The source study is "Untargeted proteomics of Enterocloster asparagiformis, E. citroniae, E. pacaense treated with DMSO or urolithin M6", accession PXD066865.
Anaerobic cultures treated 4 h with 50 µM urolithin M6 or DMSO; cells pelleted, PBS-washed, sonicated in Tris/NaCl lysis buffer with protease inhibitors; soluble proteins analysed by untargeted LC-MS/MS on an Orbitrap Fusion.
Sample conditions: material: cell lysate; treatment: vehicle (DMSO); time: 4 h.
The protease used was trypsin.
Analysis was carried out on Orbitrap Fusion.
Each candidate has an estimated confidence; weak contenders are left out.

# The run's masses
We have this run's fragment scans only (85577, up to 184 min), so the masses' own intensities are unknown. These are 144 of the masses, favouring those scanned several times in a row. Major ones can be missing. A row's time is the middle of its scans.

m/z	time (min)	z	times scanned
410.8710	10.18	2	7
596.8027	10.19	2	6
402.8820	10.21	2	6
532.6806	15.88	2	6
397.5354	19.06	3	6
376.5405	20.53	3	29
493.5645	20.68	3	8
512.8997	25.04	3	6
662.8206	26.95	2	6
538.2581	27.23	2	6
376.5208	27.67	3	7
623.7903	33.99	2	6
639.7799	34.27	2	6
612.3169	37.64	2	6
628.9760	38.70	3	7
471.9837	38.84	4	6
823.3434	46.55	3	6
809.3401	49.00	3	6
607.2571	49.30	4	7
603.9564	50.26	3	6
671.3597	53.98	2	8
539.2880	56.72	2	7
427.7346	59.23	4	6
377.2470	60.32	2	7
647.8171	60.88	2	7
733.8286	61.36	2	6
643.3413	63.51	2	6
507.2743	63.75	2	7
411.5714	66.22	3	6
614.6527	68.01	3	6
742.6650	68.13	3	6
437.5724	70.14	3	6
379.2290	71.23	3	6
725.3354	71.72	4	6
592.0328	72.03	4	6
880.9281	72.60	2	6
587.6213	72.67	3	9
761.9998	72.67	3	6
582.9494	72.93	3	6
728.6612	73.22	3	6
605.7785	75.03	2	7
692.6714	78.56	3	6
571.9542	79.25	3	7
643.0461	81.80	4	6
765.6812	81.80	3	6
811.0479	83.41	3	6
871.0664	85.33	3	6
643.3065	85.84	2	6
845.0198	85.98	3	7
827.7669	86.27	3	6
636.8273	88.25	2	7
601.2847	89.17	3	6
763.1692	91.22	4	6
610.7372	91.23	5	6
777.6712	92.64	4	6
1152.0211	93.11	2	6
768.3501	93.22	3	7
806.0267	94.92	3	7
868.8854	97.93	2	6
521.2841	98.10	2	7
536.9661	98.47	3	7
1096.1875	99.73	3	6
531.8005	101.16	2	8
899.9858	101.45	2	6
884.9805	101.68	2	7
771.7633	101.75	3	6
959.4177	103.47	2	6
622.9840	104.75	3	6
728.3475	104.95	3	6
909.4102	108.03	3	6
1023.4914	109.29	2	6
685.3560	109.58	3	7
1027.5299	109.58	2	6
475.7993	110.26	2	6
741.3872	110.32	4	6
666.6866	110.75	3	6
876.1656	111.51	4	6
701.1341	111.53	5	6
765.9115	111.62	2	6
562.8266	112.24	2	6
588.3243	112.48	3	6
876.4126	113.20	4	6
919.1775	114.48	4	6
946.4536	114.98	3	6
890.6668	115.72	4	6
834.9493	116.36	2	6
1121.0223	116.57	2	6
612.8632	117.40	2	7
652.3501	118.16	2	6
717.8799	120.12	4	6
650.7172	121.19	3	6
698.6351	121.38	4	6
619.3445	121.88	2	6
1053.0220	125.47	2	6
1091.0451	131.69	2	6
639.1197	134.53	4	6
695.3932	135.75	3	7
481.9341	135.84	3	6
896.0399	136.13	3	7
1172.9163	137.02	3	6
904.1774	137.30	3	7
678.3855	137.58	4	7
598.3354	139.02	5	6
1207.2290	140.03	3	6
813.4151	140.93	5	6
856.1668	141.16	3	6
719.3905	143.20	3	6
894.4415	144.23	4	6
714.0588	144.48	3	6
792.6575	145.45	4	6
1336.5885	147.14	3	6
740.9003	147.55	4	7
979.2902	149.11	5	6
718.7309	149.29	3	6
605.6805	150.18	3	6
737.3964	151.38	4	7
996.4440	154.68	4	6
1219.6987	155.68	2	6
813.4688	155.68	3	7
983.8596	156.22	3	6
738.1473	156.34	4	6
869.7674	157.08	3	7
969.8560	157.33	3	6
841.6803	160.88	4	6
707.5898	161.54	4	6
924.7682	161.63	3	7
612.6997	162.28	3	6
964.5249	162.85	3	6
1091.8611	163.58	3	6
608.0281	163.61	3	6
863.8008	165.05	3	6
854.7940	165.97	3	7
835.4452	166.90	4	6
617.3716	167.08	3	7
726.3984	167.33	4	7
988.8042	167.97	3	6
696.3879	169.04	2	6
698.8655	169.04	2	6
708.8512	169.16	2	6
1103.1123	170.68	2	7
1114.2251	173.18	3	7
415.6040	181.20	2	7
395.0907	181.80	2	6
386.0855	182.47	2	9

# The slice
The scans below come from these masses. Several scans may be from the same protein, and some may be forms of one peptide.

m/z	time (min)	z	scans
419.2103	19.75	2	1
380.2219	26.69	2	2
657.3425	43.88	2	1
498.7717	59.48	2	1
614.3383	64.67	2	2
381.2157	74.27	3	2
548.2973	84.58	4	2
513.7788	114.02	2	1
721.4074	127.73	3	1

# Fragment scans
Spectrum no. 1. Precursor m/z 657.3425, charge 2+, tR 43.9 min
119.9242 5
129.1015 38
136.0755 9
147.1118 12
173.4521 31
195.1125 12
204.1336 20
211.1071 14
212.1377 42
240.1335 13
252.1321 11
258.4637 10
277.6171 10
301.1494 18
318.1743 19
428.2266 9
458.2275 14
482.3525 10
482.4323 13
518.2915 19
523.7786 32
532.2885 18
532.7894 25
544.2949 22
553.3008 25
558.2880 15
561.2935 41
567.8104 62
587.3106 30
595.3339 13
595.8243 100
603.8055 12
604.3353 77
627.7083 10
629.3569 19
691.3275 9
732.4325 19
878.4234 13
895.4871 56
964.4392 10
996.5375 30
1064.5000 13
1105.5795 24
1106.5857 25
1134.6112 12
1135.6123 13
Rank 1: (+42.01)-M(+15.99)KTYTITVNGK (prob. 95%)
Source protein: Biotin carboxyl carrier protein (ABID13_002802, A0A3E2VK97, Enterocloster citroniae)
Ion assignments:
- y1 +K, 147.1118
- y2 +G, 204.1336
- y3 +N, 318.1743
- y5 +TV, 518.2915
- y7 +TI, 732.4325
- y8 +Y, 895.4871
- y9 +T, 996.5375
- y1-18, 129.1015
- y3-17, 301.1494
- imm(Y), 136.0755

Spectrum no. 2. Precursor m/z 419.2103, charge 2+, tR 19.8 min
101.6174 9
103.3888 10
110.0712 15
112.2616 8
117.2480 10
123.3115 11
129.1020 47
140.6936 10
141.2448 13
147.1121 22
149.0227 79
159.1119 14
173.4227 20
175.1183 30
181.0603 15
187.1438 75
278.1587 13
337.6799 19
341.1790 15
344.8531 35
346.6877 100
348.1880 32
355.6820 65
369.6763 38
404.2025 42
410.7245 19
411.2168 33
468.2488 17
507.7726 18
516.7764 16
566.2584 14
Rank 1: unassigned

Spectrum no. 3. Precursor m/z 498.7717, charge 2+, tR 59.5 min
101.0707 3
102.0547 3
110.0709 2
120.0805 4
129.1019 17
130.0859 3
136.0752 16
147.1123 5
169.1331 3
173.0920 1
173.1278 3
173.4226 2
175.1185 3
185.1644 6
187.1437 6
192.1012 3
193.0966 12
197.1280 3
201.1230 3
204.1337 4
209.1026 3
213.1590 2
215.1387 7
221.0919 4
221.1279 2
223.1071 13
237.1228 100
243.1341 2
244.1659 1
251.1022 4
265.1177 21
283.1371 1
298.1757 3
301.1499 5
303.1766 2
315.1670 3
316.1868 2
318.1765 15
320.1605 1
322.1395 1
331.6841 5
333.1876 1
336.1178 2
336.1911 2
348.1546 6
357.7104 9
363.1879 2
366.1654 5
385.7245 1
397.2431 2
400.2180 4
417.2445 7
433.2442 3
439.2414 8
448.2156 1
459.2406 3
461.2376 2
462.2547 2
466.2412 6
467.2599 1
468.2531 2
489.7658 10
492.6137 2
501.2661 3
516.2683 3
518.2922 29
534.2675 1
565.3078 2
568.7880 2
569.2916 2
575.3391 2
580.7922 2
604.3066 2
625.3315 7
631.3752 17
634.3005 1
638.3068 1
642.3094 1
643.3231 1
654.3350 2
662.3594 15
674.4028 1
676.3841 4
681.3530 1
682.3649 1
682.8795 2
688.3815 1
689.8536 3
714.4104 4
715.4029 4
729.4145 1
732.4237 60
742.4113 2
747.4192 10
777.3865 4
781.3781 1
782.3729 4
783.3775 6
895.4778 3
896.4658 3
Compared with scan 1, this peptide measures about 317.14 Da lighter. Recurring here: scan 1's y1, y2, y3, y5, y7 and y8.
Rank 1: TYTITVNGK (prob. 99%)
Source protein: Biotin carboxyl carrier protein (ABID13_002802, A0A3E2VK97, Enterocloster citroniae)
Ion assignments:
- y1 +K, 147.1123
- y2 +G, 204.1337
- y3 +N, 318.1765
- y4 +V, 417.2445
- y5 +T, 518.2922
- y6 +I, 631.3752
- y7 +T, 732.4237
- y8 +Y, 895.4778
- b2 +TY, 265.1177
- b3 +T, 366.1654
- y1-18, 129.1019
- y1-17, 130.0859
- y3-17, 301.1499
- y4-17, 400.2180
- y5-17, 501.2661
- y7-18, 714.4104
- y7-17, 715.4029
- y7-18^2, 357.7104
- y8-18^2, 439.2414
- b3-18, 348.1546
- b4-18, 461.2376
- a2, 237.1228
- precursor-18^2, 489.7658
- int(TV-28), 173.1278
- int(TI-28), 187.1437
- int(TI-18), 197.1280
- int(TV), 201.1230
- int(TI), 215.1387
- int(TIT-18), 298.1757
- int(TVN), 315.1670
- int(TIT), 316.1868
- imm(Y), 136.0752

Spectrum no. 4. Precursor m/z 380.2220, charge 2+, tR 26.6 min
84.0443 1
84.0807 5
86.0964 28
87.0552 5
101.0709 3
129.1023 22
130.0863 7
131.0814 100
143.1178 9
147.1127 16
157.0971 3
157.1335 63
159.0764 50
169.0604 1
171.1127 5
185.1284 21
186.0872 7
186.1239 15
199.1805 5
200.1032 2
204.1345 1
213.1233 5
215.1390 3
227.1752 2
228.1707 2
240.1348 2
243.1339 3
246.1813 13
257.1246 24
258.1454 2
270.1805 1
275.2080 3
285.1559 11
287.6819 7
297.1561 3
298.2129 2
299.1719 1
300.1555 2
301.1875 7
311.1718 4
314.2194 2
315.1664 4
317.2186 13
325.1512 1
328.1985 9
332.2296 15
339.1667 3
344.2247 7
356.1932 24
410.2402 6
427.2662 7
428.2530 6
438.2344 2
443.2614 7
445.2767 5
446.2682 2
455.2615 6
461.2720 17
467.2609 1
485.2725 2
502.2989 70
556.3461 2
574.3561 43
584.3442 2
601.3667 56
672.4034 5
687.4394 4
Rank 1: SAVGQAVK (prob. 99%)
Source protein: Biotin carboxyl carrier protein (ABID13_002802, A0A3E2VK97, Enterocloster citroniae)
Ion assignments:
- y1 +K, 147.1127
- y2 +V, 246.1813
- y3 +A, 317.2186
- y4 +Q, 445.2767
- y5 +G, 502.2989
- y6 +V, 601.3667
- y6^2, 301.1875
- y7 +A, 672.4034
- b2 +SA, 159.0764
- b3 +V, 258.1454
- b4 +G, 315.1664
- y1-18, 129.1023
- y1-17, 130.0863
- y2-18, 228.1707
- y4-18, 427.2662
- y4-17, 428.2530
- y5-17, 485.2725
- y6-17, 584.3442
- b3-18, 240.1348
- b4-18, 297.1561
- a2, 131.0814
- int(AV-28), 143.1178
- int(VG), 157.0971
- int(AV), 171.1127
- int(GQ), 186.0872
- int(QA), 200.1032
- int(GQA), 257.1246
- int(VGQ), 285.1559
- int(QAV), 299.1719
- int(AVGQ), 356.1932
- imm(Q-17), 84.0443
- imm(K-17), 84.0807
- imm(Q), 101.0709

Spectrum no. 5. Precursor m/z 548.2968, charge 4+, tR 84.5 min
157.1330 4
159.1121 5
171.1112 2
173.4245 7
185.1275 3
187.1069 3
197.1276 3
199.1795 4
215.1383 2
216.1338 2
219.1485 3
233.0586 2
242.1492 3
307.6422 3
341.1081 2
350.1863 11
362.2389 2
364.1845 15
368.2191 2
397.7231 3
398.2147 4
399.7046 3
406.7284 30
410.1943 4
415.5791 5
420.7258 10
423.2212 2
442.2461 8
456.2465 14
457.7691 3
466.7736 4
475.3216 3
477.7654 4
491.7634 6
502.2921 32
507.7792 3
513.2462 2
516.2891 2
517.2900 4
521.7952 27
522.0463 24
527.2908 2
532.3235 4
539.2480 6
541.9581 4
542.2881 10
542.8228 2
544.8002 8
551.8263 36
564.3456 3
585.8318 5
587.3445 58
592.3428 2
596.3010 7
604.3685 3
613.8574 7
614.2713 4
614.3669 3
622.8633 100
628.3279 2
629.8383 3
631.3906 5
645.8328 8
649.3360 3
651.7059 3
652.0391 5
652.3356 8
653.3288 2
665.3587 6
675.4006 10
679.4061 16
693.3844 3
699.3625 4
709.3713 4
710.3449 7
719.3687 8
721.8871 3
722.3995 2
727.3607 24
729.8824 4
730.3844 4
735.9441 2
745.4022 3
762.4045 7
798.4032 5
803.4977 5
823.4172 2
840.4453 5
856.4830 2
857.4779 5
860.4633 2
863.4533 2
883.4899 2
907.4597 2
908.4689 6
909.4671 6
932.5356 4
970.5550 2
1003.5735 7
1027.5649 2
Rank 1: no peptide assigned

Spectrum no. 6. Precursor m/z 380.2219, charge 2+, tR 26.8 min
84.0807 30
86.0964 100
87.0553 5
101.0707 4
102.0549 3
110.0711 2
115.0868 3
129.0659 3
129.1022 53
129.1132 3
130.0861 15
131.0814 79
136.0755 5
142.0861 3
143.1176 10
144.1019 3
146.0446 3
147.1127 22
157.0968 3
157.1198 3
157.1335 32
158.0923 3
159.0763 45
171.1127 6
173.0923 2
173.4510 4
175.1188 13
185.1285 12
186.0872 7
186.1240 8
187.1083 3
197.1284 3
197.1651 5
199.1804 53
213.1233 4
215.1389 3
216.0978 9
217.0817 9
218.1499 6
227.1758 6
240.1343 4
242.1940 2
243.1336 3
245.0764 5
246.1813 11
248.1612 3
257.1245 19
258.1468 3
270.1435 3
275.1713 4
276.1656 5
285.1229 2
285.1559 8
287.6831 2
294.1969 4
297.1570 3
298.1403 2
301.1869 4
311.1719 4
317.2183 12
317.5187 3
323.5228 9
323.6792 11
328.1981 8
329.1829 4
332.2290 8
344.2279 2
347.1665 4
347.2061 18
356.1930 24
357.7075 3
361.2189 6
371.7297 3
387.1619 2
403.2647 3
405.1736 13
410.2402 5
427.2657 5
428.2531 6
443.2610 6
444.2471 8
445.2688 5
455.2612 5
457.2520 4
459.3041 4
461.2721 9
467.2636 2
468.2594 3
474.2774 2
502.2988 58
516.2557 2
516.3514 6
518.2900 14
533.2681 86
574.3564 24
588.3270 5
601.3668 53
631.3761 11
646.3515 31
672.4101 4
Same precursor as scan 4 and at about the same time. Recurring here: that scan's b3, y1, y2, y3, y5, y6, y6^2 and y7.
Rank 1: SAVGQAVK (prob. 99%)
Source protein: Biotin carboxyl carrier protein (ABID13_002802, A0A3E2VK97, Enterocloster citroniae)
Ion assignments:
- y1 +K, 147.1127
- y2 +V, 246.1813
- y3 +A, 317.2183
- y5 +GQ, 502.2988
- y6 +V, 601.3668
- y6^2, 301.1869
- y7 +A, 672.4101
- b2 +SA, 159.0763
- b3 +V, 258.1468
- y1-18, 129.1022
- y1-17, 130.0861
- y4-18, 427.2657
- y4-17, 428.2531
- b3-18, 240.1343
- b4-18, 297.1570
- a2, 131.0814
- int(GQA), 257.1245
- int(VGQ), 285.1559
- int(AVGQ), 356.1930
- imm(K-17), 84.0807
- imm(Q), 101.0707

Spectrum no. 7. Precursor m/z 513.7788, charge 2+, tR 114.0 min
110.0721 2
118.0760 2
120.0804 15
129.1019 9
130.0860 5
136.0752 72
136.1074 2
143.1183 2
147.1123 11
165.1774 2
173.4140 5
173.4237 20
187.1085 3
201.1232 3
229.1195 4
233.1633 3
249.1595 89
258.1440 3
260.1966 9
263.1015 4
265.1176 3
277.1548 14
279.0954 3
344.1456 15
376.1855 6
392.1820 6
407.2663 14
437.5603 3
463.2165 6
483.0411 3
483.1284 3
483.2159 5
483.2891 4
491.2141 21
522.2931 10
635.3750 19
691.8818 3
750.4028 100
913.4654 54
Rank 1: LYDLDFIK (prob. 99%)
Source protein: Uroporphyrinogen decarboxylase (ABID13_001516, A0ABV2FVH8, Enterocloster citroniae)
Ion assignments:
- y1 +K, 147.1123
- y2 +I, 260.1966
- y3 +F, 407.2663
- y4 +D, 522.2931
- y5 +L, 635.3750
- y6 +D, 750.4028
- y7 +Y, 913.4654
- b2 +LY, 277.1548
- b3 +D, 392.1820
- y1-18, 129.1019
- y1-17, 130.0860
- a2, 249.1595
- int(DL-28), 201.1232
- int(DL), 229.1195
- int(DF), 263.1015
- int(YD), 279.0954
- int(DLD), 344.1456
- int(LDF), 376.1855
- int(DLDF), 491.2141
- imm(F), 120.0804
- imm(Y), 136.0752

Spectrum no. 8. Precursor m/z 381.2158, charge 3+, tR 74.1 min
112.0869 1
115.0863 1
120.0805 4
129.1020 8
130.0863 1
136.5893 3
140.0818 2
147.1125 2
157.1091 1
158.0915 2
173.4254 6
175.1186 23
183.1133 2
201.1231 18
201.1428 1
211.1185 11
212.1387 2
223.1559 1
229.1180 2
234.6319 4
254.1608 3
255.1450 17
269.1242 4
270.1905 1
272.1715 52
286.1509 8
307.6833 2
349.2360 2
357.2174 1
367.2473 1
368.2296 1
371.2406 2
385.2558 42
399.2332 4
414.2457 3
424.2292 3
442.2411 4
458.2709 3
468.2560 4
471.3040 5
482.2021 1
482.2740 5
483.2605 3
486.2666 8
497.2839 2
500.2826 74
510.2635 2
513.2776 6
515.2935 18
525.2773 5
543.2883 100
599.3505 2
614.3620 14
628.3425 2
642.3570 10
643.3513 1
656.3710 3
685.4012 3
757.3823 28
Rank 1: SLIDGRDIPR (prob. 95%)
Source protein: GNAT family N-acetyltransferase (ABID13_005023, A0A3E2VKK8, Enterocloster citroniae)
Ion assignments:
- y1 +R, 175.1186
- y2 +P, 272.1715
- y2^2, 136.5893
- y3 +I, 385.2558
- y4 +D, 500.2826
- b2 +SL, 201.1231
- b6, 642.3570
- b7 +D, 757.3823
- y1-18, 157.1091
- y1-17, 158.0915
- y2-18, 254.1608
- y2-17, 255.1450
- y3-18, 367.2473
- y3-17, 368.2296
- y4-18, 482.2740
- y4-17, 483.2605
- b2-18, 183.1133
- a6, 614.3620
- int(ID), 229.1180
- int(IDGR), 442.2411
- imm(R-17), 112.0869

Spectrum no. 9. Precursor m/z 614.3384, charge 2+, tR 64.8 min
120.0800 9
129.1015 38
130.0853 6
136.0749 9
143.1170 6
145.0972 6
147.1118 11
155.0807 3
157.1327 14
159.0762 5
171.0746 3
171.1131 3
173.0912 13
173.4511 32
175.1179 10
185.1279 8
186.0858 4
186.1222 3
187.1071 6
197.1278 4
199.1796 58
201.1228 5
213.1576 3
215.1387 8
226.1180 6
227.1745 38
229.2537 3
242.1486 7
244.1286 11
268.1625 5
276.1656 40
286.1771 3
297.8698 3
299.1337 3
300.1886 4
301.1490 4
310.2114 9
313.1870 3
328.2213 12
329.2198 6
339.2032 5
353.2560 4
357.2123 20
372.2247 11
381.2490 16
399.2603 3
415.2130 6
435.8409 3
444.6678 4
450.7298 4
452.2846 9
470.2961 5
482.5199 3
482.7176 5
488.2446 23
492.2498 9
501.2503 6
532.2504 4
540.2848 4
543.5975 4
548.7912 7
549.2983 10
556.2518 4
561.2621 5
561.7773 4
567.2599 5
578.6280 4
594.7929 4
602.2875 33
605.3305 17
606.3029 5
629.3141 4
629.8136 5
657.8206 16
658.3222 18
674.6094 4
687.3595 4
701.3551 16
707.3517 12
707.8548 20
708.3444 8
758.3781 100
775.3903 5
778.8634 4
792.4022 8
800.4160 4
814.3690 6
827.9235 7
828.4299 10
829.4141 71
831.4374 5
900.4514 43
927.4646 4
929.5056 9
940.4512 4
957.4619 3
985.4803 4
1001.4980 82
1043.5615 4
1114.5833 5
Rank 1: ILTAAGVNPDTR (prob. 75%)
Ion assignments:
- y1 +R, 175.1179
- y2 +T, 276.1656
- y4 +PD, 488.2446
- y5 +N, 602.2875
- y6 +V, 701.3551
- y7 +G, 758.3781
- y8 +A, 829.4141
- y8^2, 415.2130
- y9 +A, 900.4514
- y9^2, 450.7298
- y10 +T, 1001.4980
- y10^2, 501.2503
- y11 +L, 1114.5833
- b2 +IL, 227.1745
- b3 +T, 328.2213
- b4 +A, 399.2603
- b5 +A, 470.2961
- y10-18^2, 492.2498
- y11-18^2, 548.7912
- b3-18, 310.2114
- b4-18, 381.2490
- b5-18, 452.2846
- a2, 199.1796
- precursor-18^2, 605.3305
- int(TA-28), 145.0972
- int(TA-18), 155.0807
- int(TA), 173.0912
- int(LT-18), 197.1278
- int(LT), 215.1387
- int(TAA-18), 226.1180
- int(TAA), 244.1286
- int(LTA-18), 268.1625
- int(LTA), 286.1771
- int(TAAG), 301.1490
- int(LTAA), 357.2123

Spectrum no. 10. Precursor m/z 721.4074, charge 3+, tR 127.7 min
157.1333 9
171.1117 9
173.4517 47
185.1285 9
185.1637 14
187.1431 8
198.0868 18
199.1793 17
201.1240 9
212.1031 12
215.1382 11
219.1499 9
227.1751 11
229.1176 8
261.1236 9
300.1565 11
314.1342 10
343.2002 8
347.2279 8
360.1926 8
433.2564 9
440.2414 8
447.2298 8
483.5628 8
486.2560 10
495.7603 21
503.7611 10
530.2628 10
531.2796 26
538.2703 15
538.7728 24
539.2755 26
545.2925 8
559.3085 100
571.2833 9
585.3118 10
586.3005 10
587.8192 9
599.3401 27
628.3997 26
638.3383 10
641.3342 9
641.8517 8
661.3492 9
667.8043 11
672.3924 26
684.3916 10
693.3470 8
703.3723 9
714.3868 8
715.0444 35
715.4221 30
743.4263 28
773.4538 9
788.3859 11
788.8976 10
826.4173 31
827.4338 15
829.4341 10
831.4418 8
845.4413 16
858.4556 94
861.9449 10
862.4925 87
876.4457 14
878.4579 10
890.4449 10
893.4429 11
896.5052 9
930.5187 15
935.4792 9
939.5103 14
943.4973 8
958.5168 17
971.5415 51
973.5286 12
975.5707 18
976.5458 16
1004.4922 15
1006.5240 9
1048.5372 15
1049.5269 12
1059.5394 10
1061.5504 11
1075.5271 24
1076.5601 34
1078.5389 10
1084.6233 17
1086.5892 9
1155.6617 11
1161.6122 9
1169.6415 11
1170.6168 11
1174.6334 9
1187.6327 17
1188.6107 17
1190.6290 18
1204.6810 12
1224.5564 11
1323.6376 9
Rank 1: LKEDIPYVQTIFSPLTVAK (prob. 99%)
Source protein: Uroporphyrinogen decarboxylase (ABID13_001516, A0ABV2FVH8, Enterocloster citroniae)
Ion assignments:
- y6, 628.3997
- y7 +S, 715.4221
- y8 +F, 862.4925
- y9 +I, 975.5707
- y11 +QT, 1204.6810
- y16^2, 896.5052
- b4, 486.2560
- b5 +I, 599.3401
- b8 +PYV, 958.5168
- b9 +Q, 1086.5892
- b10 +T, 1187.6327
- y2-17, 201.1240
- b10-18, 1169.6415
- b10-17, 1170.6168
- b10-18^2, 585.3118
- b11-18^2, 641.8517
- a8, 930.5187

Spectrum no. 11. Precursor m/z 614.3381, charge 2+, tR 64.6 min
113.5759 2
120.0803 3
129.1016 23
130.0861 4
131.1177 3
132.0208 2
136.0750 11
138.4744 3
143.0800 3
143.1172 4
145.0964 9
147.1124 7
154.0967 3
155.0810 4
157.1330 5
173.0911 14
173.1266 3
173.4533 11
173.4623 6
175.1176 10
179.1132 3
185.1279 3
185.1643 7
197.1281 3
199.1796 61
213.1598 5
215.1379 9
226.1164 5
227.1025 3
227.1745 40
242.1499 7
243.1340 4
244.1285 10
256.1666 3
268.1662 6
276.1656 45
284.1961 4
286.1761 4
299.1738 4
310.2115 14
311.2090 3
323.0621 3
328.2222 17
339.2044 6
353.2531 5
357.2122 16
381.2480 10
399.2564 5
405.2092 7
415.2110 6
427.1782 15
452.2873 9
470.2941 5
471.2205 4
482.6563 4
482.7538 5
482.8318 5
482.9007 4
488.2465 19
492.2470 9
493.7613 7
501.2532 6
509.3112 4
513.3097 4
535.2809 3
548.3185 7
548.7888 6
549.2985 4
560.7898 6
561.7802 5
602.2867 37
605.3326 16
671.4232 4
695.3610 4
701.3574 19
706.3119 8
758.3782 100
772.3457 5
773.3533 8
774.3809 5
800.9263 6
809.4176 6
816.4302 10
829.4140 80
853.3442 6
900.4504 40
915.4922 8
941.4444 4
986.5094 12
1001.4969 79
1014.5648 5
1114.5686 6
Rank 1: ILTAAGVNPDTR (prob. 75%)
Ion assignments:
- y1 +R, 175.1176
- y2 +T, 276.1656
- y4 +PD, 488.2465
- y5 +N, 602.2867
- y6 +V, 701.3574
- y7 +G, 758.3782
- y8 +A, 829.4140
- y8^2, 415.2110
- y9 +A, 900.4504
- y10 +T, 1001.4969
- y10^2, 501.2532
- b2 +IL, 227.1745
- b3 +T, 328.2222
- b4 +A, 399.2564
- b5 +A, 470.2941
- y4-17, 471.2205
- y10-18^2, 492.2470
- y11-18^2, 548.7888
- b3-18, 310.2115
- b4-18, 381.2480
- b5-18, 452.2873
- b6-18, 509.3112
- a2, 199.1796
- precursor-18^2, 605.3326
- int(AA), 143.0800
- int(TA-28), 145.0964
- int(TA-18), 155.0810
- int(TA), 173.0911
- int(LT-18), 197.1281
- int(LT), 215.1379
- int(TAA-18), 226.1164
- int(TAA), 244.1285
- int(LTA-18), 268.1662
- int(LTA), 286.1761
- int(LTAA), 357.2122

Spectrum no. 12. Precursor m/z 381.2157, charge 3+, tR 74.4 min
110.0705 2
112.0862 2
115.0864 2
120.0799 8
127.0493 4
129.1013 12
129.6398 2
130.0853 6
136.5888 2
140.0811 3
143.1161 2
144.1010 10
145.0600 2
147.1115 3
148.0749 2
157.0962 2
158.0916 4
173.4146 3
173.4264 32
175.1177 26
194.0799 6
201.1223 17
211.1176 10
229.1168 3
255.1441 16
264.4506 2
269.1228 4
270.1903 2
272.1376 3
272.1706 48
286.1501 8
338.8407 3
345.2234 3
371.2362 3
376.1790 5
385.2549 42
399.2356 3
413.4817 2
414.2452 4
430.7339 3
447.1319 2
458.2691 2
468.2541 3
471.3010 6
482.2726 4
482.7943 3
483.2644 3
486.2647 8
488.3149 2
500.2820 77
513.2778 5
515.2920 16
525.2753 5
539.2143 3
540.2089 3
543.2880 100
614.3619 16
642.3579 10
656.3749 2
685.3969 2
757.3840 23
The same precursor as scan 8 and at about the same time. The peaks in common include scan 8's b2, b6, b7, y1, y2, y2^2, y3 and y4.
Rank 1: SLIDGRDIPR (prob. 95%)
Source protein: GNAT family N-acetyltransferase (ABID13_005023, A0A3E2VKK8, Enterocloster citroniae)
Ion assignments:
- y1 +R, 175.1177
- y2 +P, 272.1706
- y2^2, 136.5888
- y3 +I, 385.2549
- y4 +D, 500.2820
- y5 +R, 656.3749
- b2 +SL, 201.1223
- b6, 642.3579
- b7 +D, 757.3840
- y1-17, 158.0916
- y2-17, 255.1441
- y4-18, 482.2726
- a6, 614.3619
- int(ID), 229.1168
- imm(R-17), 112.0862

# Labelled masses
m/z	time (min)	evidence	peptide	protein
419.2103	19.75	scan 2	no label	-
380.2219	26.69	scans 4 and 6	SAVGQAVK	Biotin carboxyl carrier protein (A0A3E2VK97)
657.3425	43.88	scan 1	(+42.01)-M(+15.99)KTYTITVNGK	Biotin carboxyl carrier protein (A0A3E2VK97)
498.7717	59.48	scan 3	TYTITVNGK	Biotin carboxyl carrier protein (A0A3E2VK97)
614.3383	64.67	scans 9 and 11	ILTAAGVNPDTR (uncertain)	-
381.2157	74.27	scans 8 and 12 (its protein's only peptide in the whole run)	SLIDGRDIPR	GNAT family N-acetyltransferase (A0A3E2VKK8) (rests on one peptide)
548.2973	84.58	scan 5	no label	-
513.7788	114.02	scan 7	LYDLDFIK	Uroporphyrinogen decarboxylase (A0ABV2FVH8)
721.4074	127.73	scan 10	LKEDIPYVQTIFSPLTVAK	Uroporphyrinogen decarboxylase (A0ABV2FVH8)

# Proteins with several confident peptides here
- Scans 1, 3, 4 and 6: 3 peptides of Biotin carboxyl carrier protein (ABID13_002802, A0A3E2VK97, Enterocloster citroniae). These scans cover residues 1-11 and 74-81 of its 127 residues.
- Scans 7 and 10: 2 peptides of Uroporphyrinogen decarboxylase (ABID13_001516, A0ABV2FVH8, Enterocloster citroniae). These scans cover residues 50-57 and 123-141 of its 328 residues.